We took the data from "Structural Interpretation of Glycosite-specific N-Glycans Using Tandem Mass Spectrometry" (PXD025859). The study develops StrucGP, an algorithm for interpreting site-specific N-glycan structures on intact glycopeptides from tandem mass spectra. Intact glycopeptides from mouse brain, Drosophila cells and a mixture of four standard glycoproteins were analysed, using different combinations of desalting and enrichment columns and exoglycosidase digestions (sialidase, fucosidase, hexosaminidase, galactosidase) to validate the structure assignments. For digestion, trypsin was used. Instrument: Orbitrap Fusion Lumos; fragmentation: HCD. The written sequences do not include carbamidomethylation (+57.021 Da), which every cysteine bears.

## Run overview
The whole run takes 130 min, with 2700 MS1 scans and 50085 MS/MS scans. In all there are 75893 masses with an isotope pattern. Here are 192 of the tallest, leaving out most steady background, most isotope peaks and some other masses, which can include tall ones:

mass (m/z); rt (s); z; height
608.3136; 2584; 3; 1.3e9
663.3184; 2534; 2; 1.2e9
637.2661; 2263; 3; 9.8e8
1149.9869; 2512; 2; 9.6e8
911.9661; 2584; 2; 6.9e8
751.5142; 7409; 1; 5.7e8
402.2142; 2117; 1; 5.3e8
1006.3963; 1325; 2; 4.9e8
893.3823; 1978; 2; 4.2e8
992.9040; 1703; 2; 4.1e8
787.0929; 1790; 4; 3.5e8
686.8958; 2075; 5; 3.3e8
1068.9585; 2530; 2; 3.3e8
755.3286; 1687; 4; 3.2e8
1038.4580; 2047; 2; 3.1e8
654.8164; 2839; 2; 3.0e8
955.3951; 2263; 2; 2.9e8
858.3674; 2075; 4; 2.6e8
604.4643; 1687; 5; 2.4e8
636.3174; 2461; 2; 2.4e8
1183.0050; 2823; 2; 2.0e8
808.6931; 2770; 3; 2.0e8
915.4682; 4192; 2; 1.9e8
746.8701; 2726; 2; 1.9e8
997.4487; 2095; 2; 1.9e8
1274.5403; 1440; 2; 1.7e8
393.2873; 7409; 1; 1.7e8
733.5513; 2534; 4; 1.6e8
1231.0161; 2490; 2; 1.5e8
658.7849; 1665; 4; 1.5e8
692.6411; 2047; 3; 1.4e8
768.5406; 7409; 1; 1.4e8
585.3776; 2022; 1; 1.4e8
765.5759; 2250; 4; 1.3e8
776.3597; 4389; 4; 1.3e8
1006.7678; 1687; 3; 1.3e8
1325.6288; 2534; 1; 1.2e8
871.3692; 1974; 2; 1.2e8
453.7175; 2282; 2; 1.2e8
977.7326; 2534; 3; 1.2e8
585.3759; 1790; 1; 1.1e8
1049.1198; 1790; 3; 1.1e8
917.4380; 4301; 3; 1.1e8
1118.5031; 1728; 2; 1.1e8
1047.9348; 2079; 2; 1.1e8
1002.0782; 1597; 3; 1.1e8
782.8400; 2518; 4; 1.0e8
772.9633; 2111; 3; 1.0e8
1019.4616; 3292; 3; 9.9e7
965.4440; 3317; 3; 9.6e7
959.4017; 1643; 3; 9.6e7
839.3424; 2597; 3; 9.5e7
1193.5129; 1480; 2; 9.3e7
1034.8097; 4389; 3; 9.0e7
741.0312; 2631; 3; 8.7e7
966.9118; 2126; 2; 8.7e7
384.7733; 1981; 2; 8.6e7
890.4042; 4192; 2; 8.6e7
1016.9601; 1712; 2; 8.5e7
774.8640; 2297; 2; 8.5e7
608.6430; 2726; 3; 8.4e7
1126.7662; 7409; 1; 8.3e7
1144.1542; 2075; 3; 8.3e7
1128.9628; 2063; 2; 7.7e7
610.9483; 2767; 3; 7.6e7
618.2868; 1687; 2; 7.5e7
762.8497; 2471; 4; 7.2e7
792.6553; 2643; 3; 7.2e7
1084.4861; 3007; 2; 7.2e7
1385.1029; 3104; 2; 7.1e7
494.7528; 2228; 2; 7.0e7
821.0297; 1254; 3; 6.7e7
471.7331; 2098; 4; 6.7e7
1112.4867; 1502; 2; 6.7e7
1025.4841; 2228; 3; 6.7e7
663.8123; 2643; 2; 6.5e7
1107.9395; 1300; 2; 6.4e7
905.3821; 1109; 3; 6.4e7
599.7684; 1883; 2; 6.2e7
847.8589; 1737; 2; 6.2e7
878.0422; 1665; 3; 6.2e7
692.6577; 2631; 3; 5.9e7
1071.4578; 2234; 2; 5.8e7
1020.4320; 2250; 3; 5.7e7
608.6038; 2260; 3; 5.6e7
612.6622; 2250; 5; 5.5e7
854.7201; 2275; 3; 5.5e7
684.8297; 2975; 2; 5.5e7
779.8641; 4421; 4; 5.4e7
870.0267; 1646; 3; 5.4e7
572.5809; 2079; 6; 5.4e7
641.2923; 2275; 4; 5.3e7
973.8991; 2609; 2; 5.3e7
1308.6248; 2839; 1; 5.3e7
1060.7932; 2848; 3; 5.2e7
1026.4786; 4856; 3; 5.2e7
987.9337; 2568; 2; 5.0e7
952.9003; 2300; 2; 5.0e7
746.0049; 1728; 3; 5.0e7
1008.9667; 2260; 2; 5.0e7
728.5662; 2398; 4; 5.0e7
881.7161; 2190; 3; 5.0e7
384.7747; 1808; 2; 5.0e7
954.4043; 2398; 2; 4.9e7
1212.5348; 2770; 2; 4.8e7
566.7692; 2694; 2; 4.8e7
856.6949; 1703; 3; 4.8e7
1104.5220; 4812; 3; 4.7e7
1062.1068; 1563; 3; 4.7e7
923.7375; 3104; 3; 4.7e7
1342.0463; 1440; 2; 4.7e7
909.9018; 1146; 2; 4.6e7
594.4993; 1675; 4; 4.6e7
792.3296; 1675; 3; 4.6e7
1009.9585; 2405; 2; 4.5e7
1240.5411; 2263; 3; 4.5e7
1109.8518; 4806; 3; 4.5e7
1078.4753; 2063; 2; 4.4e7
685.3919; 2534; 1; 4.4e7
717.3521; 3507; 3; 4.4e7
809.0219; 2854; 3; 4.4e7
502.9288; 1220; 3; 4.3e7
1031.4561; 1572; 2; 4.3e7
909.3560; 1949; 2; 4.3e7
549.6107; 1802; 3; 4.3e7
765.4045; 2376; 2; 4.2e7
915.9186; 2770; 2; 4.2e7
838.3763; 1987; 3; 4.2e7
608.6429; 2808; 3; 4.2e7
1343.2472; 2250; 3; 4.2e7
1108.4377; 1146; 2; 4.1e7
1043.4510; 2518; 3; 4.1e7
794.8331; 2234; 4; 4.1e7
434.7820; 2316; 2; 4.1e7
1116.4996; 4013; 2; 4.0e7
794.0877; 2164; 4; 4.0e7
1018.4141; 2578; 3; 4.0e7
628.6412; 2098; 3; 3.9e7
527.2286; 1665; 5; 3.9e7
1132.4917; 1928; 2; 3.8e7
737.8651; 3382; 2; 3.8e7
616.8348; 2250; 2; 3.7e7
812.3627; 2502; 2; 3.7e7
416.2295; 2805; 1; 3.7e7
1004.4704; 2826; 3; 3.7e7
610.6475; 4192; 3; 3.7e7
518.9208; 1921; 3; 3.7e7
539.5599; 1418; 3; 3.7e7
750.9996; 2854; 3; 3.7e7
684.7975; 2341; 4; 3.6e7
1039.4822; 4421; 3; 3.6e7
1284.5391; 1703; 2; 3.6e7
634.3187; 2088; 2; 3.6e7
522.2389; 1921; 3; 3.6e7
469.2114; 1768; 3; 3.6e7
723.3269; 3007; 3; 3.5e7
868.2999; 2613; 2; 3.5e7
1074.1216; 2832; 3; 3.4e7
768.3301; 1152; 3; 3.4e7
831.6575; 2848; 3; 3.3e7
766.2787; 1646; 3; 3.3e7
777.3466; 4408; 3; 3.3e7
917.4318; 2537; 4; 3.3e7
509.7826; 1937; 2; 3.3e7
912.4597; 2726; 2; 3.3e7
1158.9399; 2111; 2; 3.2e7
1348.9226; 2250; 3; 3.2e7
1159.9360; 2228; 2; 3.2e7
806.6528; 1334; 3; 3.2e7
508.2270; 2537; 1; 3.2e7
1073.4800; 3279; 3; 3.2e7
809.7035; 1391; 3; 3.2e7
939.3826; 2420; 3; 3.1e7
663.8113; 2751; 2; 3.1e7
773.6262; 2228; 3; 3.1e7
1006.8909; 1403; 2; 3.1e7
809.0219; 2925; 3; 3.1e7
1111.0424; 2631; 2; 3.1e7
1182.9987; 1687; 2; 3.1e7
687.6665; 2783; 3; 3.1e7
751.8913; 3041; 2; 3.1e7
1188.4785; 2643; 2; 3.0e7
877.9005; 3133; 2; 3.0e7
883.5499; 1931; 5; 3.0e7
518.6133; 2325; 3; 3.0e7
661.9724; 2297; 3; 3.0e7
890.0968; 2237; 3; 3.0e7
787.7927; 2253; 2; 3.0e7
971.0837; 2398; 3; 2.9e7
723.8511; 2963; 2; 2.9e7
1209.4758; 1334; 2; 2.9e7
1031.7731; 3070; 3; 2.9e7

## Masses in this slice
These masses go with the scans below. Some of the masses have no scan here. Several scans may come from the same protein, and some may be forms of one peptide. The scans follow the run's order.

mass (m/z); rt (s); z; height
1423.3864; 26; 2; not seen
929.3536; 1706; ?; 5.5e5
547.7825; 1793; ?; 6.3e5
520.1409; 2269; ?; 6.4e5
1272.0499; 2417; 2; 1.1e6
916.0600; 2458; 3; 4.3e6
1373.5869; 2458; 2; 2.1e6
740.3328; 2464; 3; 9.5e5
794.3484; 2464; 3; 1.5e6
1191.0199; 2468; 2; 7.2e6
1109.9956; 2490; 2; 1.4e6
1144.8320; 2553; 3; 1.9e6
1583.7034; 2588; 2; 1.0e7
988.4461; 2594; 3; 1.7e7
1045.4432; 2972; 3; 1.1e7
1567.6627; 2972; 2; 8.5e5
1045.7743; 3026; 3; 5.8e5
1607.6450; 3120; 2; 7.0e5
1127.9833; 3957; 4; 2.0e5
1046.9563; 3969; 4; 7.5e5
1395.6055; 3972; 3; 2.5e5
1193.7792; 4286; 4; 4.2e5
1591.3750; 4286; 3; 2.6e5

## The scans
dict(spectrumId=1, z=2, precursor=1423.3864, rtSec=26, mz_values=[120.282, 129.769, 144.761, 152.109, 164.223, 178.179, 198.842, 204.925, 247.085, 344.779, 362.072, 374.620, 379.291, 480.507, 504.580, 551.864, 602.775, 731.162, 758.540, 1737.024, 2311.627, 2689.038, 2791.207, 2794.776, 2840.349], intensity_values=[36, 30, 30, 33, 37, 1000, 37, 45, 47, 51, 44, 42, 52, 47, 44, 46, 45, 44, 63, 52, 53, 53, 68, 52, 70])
Rank 1: no peptide assigned

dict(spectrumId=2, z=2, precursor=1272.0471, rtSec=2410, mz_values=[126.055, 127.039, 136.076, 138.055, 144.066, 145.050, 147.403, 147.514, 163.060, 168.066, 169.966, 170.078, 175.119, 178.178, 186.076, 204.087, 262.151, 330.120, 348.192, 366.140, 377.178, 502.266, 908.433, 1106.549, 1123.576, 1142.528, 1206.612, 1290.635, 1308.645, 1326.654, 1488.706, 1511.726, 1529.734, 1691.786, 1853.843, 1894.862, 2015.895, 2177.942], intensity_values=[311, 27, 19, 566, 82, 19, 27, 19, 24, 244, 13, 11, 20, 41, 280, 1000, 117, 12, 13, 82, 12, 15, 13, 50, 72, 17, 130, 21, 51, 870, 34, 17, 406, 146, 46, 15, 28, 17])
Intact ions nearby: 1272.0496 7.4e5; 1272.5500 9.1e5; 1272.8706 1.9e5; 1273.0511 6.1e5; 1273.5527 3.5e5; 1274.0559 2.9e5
Rank 1: LAYATIN[+1419.5022]DSR (highly likely)
Protein: A-type potassium channel modulatory protein DPP6 (Dpp6, Q9Z218)
Matched peaks: 136.076: Imm-Y, 138.055: ox HexNAc fragment, 144.066: ox HexNAc fragment, 168.066: ox HexNAc-2H2O, 175.119: y1, 186.076: ox HexNAc-H2O, 204.087: ox HexNAc, 262.151: y2, 348.192: b3, 366.140: ox HexHexNAc, 377.178: y3, 502.266: b5-H2O, 1123.576: Y0, 1326.654: Y1, 1529.734: Y2, 1691.786: Y3, 1853.843: Y4, 2015.895: Y5

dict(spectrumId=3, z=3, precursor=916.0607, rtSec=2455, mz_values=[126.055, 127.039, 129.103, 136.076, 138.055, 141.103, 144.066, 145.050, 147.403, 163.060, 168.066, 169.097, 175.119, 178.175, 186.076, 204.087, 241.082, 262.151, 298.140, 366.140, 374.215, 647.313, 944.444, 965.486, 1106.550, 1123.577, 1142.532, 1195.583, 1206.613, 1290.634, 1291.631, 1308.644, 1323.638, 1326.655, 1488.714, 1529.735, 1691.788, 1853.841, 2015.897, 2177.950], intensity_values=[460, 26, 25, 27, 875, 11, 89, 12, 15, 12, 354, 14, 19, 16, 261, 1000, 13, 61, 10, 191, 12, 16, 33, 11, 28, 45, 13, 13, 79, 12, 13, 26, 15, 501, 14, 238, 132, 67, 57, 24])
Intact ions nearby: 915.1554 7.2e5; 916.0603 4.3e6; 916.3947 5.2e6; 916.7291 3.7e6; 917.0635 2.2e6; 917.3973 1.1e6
Rank 1: LAYATIN[+1622.5816]DSR (highly likely)
Protein: A-type potassium channel modulatory protein DPP6 (Dpp6, Q9Z218)
Matched peaks: 136.076: Imm-Y, 138.055: ox HexNAc fragment, 144.066: ox HexNAc fragment, 168.066: ox HexNAc-2H2O, 175.119: y1, 186.076: ox HexNAc-H2O, 204.087: ox HexNAc, 262.151: y2, 366.140: ox HexHexNAc, 1123.577: Y0, 1326.655: Y1, 1529.735: Y2, 1691.788: Y3, 1853.841: Y4, 2015.897: Y5

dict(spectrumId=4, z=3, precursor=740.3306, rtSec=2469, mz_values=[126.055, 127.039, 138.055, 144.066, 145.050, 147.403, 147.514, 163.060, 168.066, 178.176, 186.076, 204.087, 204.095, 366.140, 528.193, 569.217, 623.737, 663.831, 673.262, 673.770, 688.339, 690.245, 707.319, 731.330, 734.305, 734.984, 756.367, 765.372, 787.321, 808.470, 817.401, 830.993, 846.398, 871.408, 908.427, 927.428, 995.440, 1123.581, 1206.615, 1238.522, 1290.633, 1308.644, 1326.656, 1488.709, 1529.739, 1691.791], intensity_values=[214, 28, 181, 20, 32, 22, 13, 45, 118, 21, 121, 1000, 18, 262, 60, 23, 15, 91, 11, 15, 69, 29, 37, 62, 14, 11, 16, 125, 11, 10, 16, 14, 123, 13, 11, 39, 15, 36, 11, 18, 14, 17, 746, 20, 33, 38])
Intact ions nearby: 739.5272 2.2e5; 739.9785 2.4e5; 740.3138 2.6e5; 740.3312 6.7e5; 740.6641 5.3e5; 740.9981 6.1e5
Rank 1: no peptide assigned

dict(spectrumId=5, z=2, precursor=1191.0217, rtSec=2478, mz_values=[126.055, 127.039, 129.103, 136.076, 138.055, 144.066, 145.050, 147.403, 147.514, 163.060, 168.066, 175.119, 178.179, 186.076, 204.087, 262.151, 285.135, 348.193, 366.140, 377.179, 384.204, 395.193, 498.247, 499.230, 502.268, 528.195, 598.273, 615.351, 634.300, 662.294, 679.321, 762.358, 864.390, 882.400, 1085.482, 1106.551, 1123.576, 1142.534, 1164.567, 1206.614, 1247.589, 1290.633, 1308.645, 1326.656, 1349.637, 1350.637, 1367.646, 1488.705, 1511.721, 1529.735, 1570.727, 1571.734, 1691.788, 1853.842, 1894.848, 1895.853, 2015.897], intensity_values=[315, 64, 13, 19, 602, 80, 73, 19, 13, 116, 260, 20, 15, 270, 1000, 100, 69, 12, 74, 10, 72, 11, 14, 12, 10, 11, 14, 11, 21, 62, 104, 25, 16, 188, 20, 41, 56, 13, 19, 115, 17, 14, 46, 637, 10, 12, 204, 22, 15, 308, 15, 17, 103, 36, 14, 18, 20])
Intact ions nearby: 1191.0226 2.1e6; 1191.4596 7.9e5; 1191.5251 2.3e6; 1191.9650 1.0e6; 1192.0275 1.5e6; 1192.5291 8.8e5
Rank 1: LAYATIN[+1257.4494]DSR (highly likely)
Protein: A-type potassium channel modulatory protein DPP6 (Dpp6, Q9Z218)
Matched peaks: 136.076: Imm-Y, 138.055: ox HexNAc fragment, 144.066: ox HexNAc fragment, 168.066: ox HexNAc-2H2O, 175.119: y1, 186.076: ox HexNAc-H2O, 204.087: ox HexNAc, 262.151: y2, 348.193: b3, 366.140: ox HexHexNAc, 377.179: y3, 502.268: b5-H2O, 528.195: ox Hex2HexNAc, 615.351: b6-H2O, 1123.576: Y0, 1326.656: Y1, 1529.735: Y2, 1691.788: Y3, 1853.842: Y4, 2015.897: Y5

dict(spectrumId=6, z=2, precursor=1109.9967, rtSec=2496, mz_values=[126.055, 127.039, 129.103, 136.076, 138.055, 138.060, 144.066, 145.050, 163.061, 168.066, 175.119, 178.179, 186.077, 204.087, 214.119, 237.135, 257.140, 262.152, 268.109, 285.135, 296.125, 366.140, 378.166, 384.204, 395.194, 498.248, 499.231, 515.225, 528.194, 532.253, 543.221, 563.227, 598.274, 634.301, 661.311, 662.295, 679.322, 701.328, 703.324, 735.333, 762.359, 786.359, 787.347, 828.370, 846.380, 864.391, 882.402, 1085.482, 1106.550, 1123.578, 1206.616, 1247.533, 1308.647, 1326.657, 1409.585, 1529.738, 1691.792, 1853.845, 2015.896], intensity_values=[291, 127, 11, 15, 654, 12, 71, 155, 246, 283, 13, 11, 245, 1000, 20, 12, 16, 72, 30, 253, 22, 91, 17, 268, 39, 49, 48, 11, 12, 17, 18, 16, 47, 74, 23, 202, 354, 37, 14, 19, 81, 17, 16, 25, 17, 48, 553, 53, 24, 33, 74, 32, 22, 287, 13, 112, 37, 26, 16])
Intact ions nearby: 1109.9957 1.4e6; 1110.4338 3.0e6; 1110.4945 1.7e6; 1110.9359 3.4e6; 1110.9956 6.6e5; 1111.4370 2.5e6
Rank 1: LAYATIN[+1095.3966]DSR (highly likely)
Protein: A-type potassium channel modulatory protein DPP6 (Dpp6, Q9Z218)
Matched peaks: 136.076: Imm-Y, 138.055: ox HexNAc fragment, 144.066: ox HexNAc fragment, 168.066: ox HexNAc-2H2O, 175.119: y1, 186.077: ox HexNAc-H2O, 204.087: ox HexNAc, 262.152: y2, 366.140: ox HexHexNAc, 528.194: ox Hex2HexNAc, 846.380: Y3++, 1123.578: Y0, 1326.657: Y1, 1529.738: Y2, 1691.792: Y3, 1853.845: Y4, 2015.896: Y5

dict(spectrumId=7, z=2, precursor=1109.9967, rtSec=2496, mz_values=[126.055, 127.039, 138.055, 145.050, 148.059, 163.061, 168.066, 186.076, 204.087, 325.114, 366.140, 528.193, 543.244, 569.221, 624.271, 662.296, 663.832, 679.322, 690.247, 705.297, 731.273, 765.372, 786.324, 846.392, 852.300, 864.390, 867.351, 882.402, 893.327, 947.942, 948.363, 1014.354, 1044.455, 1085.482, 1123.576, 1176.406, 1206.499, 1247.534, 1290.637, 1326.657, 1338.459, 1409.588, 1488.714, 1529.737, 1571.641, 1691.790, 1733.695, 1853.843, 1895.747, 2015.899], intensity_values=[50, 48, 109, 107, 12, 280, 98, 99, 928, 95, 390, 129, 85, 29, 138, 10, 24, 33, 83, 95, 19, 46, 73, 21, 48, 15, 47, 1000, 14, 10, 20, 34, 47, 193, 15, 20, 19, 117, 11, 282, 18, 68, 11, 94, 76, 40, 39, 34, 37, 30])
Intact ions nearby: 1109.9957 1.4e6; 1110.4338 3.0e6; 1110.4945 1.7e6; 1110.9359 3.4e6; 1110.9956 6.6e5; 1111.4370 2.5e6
Rank 1: no peptide assigned

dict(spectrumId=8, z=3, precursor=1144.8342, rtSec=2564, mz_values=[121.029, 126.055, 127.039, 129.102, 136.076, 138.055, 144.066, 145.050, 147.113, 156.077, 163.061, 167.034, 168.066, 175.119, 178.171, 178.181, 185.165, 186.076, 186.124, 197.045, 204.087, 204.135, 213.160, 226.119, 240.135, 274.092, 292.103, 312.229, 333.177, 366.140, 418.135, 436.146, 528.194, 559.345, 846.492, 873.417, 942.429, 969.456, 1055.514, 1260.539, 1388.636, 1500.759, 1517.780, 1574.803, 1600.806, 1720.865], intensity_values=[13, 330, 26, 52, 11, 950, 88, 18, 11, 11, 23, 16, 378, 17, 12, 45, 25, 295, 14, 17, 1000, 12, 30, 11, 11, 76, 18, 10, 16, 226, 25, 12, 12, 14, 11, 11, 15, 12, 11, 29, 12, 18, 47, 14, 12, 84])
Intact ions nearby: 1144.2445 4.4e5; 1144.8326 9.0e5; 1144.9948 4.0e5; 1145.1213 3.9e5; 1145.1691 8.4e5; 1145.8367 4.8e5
Rank 1: NVETNNSTVLIEGK carrying about 1915 Da of N-glycan of unsettled composition (highly likely)
Protein: A-type potassium channel modulatory protein DPP6 (Dpp6, Q9Z218)
Matched peaks: 129.102: y1-H2O, 138.055: ox HexNAc fragment, 144.066: ox HexNAc fragment, 147.113: y1, 168.066: ox HexNAc-2H2O, 185.165: internal VL-CO, 186.076: ox HexNAc-H2O, 186.124: a2, 204.087: ox HexNAc, 204.135: y2, 213.160: internal VL, 333.177: y3, 366.140: ox HexHexNAc, 528.194: ox Hex2HexNAc, 559.345: y5, 846.492: y8, 1517.780: Y0, 1720.865: Y1

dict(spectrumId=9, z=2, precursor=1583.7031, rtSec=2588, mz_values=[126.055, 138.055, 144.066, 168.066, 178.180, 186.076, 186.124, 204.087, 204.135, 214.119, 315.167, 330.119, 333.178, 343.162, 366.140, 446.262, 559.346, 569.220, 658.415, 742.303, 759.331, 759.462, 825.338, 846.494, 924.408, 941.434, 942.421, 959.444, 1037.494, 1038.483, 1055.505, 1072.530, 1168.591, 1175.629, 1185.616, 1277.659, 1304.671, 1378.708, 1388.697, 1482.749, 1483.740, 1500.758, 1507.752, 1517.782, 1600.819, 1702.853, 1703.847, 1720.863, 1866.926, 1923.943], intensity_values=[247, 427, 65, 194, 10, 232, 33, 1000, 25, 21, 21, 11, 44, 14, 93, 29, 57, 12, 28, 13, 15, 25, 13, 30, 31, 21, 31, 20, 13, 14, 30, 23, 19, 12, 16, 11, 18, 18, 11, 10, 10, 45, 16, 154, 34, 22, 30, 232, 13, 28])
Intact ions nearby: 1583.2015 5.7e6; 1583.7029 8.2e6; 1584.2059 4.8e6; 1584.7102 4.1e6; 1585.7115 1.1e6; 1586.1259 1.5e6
Rank 1: none found

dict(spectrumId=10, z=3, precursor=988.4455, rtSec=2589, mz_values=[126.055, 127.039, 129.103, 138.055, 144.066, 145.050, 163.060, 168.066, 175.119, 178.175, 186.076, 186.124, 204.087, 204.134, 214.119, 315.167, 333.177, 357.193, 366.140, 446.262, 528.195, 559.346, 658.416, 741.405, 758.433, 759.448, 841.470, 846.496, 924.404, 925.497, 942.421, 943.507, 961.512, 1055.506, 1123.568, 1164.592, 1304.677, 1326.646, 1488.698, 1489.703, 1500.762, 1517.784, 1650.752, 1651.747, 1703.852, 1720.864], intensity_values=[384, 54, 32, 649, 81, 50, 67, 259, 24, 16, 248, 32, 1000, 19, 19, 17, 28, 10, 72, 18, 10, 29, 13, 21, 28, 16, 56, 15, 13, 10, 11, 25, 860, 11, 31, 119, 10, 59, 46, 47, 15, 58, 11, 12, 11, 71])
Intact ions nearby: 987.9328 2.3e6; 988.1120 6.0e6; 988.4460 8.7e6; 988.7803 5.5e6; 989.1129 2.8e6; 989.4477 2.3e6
Rank 1: NVETNNSTVLIEGK plus an N-glycan near 1445 Da; its composition is open, taking the precursor as the M+1 isotope peak (highly likely)
Protein: A-type potassium channel modulatory protein DPP6 (Dpp6, Q9Z218)
Matched peaks: 129.103: y1-H2O, 138.055: ox HexNAc fragment, 144.066: ox HexNAc fragment, 168.066: ox HexNAc-2H2O, 186.076: ox HexNAc-H2O, 186.124: a2, 204.087: ox HexNAc, 204.134: y2, 214.119: b2, 315.167: a3, 333.177: y3, 366.140: ox HexHexNAc, 446.262: y4, 528.195: ox Hex2HexNAc, 559.346: y5, 658.416: y6, 846.496: y8, 942.421: b9-NH3, 943.507: y9-NH3, 1055.506: b10-NH3, 1304.677: y12, 1517.784: Y0, 1720.864: Y1

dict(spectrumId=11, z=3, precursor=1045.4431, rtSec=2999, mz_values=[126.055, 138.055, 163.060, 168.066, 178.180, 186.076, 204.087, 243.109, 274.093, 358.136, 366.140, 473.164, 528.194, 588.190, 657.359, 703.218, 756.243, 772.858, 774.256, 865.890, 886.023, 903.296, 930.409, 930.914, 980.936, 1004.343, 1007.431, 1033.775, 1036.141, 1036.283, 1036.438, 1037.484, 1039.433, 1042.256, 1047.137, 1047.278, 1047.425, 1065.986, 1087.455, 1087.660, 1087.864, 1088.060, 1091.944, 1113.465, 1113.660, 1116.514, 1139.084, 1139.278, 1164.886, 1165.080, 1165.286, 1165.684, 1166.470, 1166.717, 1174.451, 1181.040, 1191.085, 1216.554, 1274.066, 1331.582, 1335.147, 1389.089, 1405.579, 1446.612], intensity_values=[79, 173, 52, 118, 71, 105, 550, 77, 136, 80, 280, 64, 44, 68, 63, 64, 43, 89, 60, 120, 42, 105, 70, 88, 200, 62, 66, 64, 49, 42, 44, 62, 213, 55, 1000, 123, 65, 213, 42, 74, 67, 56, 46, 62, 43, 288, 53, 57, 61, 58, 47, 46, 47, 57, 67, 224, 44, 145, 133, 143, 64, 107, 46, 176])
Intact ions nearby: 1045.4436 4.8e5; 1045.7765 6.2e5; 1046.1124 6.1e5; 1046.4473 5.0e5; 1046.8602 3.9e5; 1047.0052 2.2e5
Rank 1: GGQDDDDAETGLTEGEGEGEEEKEPENLGK (highly likely)
Protein: Synaptotagmin-2 (Syt2, P46097)
Matched peaks: 243.109: b3, 358.136: b4, 473.164: b5, 588.190: b6, 657.359: y6, 703.218: b7, 756.243: b8-H2O, 772.858: y14++, 774.256: b8, 865.890: y16++, 903.296: b9, 930.409: y17++, 930.914: y17++ M+1, 980.936: y18++, 1004.343: b10, 1007.431: y28+++, 1037.484: y19++, 1039.433: parent-H2O+++, 1065.986: y20++, 1116.514: y21++, 1174.451: b12, 1181.040: y22++, 1216.554: y23++, 1274.066: y24++, 1331.582: y25++, 1389.089: y26++, 1446.612: y27++

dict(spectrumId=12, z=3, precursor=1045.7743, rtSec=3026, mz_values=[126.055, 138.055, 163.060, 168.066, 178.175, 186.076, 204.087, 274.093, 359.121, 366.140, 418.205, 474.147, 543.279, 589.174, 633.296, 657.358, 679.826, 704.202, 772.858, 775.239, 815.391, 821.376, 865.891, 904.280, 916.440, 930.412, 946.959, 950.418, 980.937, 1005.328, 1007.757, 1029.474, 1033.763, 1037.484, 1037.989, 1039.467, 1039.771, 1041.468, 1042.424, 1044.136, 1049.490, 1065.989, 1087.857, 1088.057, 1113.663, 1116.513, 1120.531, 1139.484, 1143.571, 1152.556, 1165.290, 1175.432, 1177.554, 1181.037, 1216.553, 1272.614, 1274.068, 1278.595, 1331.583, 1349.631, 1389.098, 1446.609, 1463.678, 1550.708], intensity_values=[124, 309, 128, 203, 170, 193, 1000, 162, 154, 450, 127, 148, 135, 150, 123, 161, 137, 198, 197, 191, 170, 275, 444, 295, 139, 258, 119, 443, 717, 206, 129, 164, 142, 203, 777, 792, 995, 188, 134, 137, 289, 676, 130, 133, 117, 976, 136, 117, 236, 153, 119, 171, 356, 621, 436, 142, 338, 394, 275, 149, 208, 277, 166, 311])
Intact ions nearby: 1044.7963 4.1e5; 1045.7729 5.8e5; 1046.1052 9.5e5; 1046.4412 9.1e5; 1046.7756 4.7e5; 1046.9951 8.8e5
Relative to scan 11, this peptide measures about 0.99 Da heavier. Shared peaks include that scan's y20++, y21++, y22++, y23++, y24++, y25++, y26++ and y27++. Moved by the same mass: that scan's b4 to 359.121, b5 to 474.147, b6 to 589.174, b7 to 704.202, b8 to 775.239.
Rank 1: GGQ[+0.9840]DDDDAETGLTEGEGEGEEEKEPENLGK (highly likely)
Protein: Synaptotagmin-2 (Syt2, P46097)
Matched peaks: 359.121: b4, 474.147: b5, 543.279: y5-NH3, 589.174: b6, 657.358: y6, 679.826: y12++, 704.202: b7, 772.858: y14++, 775.239: b8, 865.891: y16++, 904.280: b9, 930.412: y17++, 980.937: y18++, 1005.328: b10, 1007.757: y28+++, 1037.484: y19++, 1039.771: parent-H2O+++, 1065.989: y20++, 1116.513: y21++, 1175.432: b12, 1181.037: y22++, 1216.553: y23++, 1274.068: y24++, 1331.583: y25++, 1389.098: y26++, 1446.609: y27++

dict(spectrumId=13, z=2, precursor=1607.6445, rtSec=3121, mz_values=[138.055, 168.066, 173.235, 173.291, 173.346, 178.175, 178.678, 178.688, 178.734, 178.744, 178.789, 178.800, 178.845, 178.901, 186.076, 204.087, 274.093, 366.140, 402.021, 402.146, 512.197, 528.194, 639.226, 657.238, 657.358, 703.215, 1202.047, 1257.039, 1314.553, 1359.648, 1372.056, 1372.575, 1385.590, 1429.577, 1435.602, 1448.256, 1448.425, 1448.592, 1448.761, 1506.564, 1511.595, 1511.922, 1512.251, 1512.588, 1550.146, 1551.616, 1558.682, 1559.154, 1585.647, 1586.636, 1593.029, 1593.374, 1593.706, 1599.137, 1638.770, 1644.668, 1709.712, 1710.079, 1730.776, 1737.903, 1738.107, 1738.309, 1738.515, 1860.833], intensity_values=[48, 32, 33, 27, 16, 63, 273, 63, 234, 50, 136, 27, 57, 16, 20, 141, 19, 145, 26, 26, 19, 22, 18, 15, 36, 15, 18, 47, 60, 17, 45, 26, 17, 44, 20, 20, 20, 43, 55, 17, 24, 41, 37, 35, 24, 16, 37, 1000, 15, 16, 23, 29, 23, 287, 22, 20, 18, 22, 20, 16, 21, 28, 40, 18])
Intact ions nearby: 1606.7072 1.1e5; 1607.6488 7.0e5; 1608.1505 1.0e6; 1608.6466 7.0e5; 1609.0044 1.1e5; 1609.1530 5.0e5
Rank 1: GGQDDDDAETGLT[+79.9663]EGEGEGEEEKEPENLGK (less likely) / GGQDDDDAET[+79.9663]GLTEGEGEGEEEKEPENLGK (less likely)
Same sequence; the site is what is uncertain.
Protein: Synaptotagmin-2 (Syt2, P46097), if the peptide is right
Matched peaks (top candidate): 657.358: y6, 703.215: b7, 1599.137: parent-NH3++, 1730.776: y16

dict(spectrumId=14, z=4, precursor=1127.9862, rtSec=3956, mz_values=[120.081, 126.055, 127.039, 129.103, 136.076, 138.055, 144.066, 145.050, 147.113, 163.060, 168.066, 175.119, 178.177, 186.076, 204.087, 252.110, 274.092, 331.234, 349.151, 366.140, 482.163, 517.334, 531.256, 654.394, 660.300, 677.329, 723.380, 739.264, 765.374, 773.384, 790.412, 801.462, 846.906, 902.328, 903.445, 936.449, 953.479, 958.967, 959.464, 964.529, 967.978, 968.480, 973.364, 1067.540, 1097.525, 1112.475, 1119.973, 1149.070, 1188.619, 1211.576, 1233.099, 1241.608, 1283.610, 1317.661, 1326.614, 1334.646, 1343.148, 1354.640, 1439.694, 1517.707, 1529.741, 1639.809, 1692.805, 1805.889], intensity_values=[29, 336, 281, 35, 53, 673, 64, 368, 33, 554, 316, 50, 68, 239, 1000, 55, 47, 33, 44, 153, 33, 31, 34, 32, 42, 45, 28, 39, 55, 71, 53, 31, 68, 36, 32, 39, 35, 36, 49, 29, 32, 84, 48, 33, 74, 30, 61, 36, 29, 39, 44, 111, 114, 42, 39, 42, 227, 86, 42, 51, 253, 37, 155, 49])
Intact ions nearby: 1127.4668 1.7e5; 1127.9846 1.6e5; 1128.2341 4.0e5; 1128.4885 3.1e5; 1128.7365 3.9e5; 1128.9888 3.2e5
Rank 1: ANYSLQIYPDESHYFHSVALK plus an N-glycan near 2027 Da; its composition is open (highly likely)
Protein: A-type potassium channel modulatory protein DPP6 (Dpp6, Q9Z218)
Matched peaks: 120.081: Imm-F, 129.103: y1-H2O, 136.076: Imm-Y, 138.055: ox HexNAc fragment, 144.066: ox HexNAc fragment, 147.113: y1, 168.066: ox HexNAc-2H2O, 186.076: ox HexNAc-H2O, 204.087: ox HexNAc, 331.234: y3, 349.151: b3, 366.140: ox HexHexNAc, 517.334: y5, 531.256: b5-H2O, 654.394: y6, 660.300: b6-NH3, 677.329: b6, 765.374: y13++, 773.384: b7-NH3, 790.412: b7, 801.462: y7, 846.906: y14++, 903.445: y15++, 936.449: b8-NH3, 953.479: b8, 958.967: y16-NH3++, 959.464: y16-NH3++ M+1, 964.529: y8, 1067.540: y18++, 1149.070: y19++, 1188.619: y10, 1241.608: Y0++, 1317.661: y11, 1343.148: Y1++, 1529.741: y13, 1692.805: y14, 1805.889: y15

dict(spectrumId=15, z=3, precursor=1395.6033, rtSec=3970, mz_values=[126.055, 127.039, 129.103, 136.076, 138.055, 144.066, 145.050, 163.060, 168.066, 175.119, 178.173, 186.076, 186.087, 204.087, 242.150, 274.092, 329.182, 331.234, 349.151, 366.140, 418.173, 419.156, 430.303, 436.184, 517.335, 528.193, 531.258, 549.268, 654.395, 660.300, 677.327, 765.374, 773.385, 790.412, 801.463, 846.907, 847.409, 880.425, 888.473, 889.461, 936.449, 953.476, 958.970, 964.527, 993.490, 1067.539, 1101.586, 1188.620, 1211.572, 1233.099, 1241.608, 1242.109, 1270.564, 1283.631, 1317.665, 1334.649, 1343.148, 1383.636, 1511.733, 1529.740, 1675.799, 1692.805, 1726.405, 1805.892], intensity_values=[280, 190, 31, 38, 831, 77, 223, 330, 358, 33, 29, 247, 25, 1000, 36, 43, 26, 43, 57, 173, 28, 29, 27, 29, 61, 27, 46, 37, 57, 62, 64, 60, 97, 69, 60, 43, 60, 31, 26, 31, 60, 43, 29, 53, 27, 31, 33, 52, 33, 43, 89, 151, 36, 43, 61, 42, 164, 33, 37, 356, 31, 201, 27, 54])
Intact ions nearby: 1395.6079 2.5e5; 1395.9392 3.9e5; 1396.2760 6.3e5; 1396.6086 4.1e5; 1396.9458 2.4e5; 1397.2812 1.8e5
Rank 1: AN[+1702.5813]YSLQIYPDESHYFHSVALK (highly likely)
Protein: A-type potassium channel modulatory protein DPP6 (Dpp6, Q9Z218)
Matched peaks: 129.103: y1-H2O, 136.076: Imm-Y, 138.055: ox HexNAc fragment, 144.066: ox HexNAc fragment, 168.066: ox HexNAc-2H2O, 186.076: ox HexNAc-H2O, 186.087: b2, 204.087: ox HexNAc, 242.150: internal LQ, 329.182: internal SLQ, 331.234: y3, 349.151: b3, 366.140: ox HexHexNAc, 418.173: b4-H2O, 419.156: b4-NH3, 430.303: y4, 436.184: b4, 517.335: y5, 528.193: ox Hex2HexNAc, 531.258: b5-H2O, 549.268: b5, 654.395: y6, 660.300: b6-NH3, 677.327: b6, 765.374: y13++, 773.385: b7-NH3, 790.412: b7, 801.463: y7, 846.907: y14++, 847.409: y14++ M+1, 936.449: b8-NH3, 953.476: b8, 958.970: y16-NH3++, 964.527: y8, 1067.539: y18++, 1101.586: y9, 1188.620: y10, 1241.608: Y0++, 1242.109: Y0++ M+1, 1317.665: y11, 1343.148: Y1++, 1511.733: y13-H2O, 1529.740: y13, 1692.805: y14, 1805.892: y15

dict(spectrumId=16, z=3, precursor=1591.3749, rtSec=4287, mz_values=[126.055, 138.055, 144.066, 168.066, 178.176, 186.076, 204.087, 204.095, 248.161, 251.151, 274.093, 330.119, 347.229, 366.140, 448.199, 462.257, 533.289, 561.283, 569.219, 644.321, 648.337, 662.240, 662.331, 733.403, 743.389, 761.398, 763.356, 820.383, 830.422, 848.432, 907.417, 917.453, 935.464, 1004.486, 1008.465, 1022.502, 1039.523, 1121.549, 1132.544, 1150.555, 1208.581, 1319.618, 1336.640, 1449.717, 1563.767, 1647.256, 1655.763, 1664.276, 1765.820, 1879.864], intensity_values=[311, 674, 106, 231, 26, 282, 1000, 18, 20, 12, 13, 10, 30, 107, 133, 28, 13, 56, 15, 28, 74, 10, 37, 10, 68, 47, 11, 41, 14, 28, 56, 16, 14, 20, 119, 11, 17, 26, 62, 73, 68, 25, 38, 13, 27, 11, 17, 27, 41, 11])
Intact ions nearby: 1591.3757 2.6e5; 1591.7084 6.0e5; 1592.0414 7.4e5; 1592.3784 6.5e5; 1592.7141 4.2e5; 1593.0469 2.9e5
Rank 1: FYHITVSSSQPNSSNDNIQSITSGDWDVTK with an N-glycan of about 1445 Da, composition not settled (highly likely)
Protein: A-type potassium channel modulatory protein DPP6 (Dpp6, Q9Z218)
Matched peaks: 138.055: ox HexNAc fragment, 144.066: ox HexNAc fragment, 168.066: ox HexNAc-2H2O, 186.076: ox HexNAc-H2O, 204.087: ox HexNAc, 248.161: y2, 251.151: internal HI, 347.229: y3, 366.140: ox HexHexNAc, 448.199: b3, 462.257: y4, 533.289: a4, 561.283: b4, 644.321: b5-H2O, 648.337: y5, 662.331: b5, 733.403: a6, 743.389: b6-H2O, 761.398: b6, 763.356: y6, 820.383: y7, 830.422: b7-H2O, 848.432: b7, 907.417: y8, 917.453: b8-H2O, 935.464: b8, 1004.486: b9-H2O, 1008.465: y9, 1022.502: b9, 1121.549: y10, 1132.544: b10-H2O, 1150.555: b10, 1208.581: y11, 1319.618: y12-NH3, 1336.640: y12, 1449.717: y13, 1563.767: y14, 1664.276: Y0++, 1765.820: Y1++, 1879.864: y17

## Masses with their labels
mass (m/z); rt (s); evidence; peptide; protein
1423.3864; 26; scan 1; not assigned; -
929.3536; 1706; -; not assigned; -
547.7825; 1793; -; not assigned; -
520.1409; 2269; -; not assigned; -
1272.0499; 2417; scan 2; LAYATIN[+1419.5022]DSR; Dpp6
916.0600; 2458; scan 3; LAYATIN[+1622.5816]DSR; Dpp6
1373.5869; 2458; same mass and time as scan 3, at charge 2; LAYATIN[+1622.5816]DSR; Dpp6
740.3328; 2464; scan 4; not assigned; -
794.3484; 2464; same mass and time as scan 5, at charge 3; LAYATIN[+1257.4494]DSR; Dpp6
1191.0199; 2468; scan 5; LAYATIN[+1257.4494]DSR; Dpp6
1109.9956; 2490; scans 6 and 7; LAYATIN[+1095.3966]DSR; Dpp6
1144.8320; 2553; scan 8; NVETNNSTVLIEGK carrying about 1915 Da of N-glycan of unsettled composition; Dpp6
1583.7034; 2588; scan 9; not assigned; -
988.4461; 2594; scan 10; NVETNNSTVLIEGK, glycosylated (about 1445 Da of glycan, composition uncertain), taking the precursor as the M+1 isotope peak; Dpp6
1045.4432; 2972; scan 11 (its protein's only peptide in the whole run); GGQDDDDAETGLTEGEGEGEEEKEPENLGK; Syt2 (rests on one peptide)
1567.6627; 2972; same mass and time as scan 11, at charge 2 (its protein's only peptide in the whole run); GGQDDDDAETGLTEGEGEGEEEKEPENLGK; Syt2 (rests on one peptide)
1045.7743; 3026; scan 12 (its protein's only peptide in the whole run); GGQ[+0.9840]DDDDAETGLTEGEGEGEEEKEPENLGK; Syt2 (rests on one peptide)
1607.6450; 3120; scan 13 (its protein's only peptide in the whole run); GGQDDDDAETGLT[+79.9663]EGEGEGEEEKEPENLGK (only a guess); Syt2, if the peptide is right (rests on one peptide)
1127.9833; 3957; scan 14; ANYSLQIYPDESHYFHSVALK carrying about 2027 Da of N-glycan of unsettled composition; Dpp6
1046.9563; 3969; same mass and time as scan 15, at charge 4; AN[+1702.5813]YSLQIYPDESHYFHSVALK; Dpp6
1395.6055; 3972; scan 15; AN[+1702.5813]YSLQIYPDESHYFHSVALK; Dpp6
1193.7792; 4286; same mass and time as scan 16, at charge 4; FYHITVSSSQPNSSNDNIQSITSGDWDVTK plus an N-glycan near 1445 Da; its composition is open; Dpp6
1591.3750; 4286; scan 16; FYHITVSSSQPNSSNDNIQSITSGDWDVTK carrying about 1445 Da of N-glycan of unsettled composition; Dpp6

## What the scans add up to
- Scans 2, 3, 5, 6, 8, 10, 14, 15 and 16: 4 peptides of A-type potassium channel modulatory protein DPP6 (Dpp6, Q9Z218). These scans cover residues 108-121, 252-261, 399-428 and 751-771 of its 804 residues.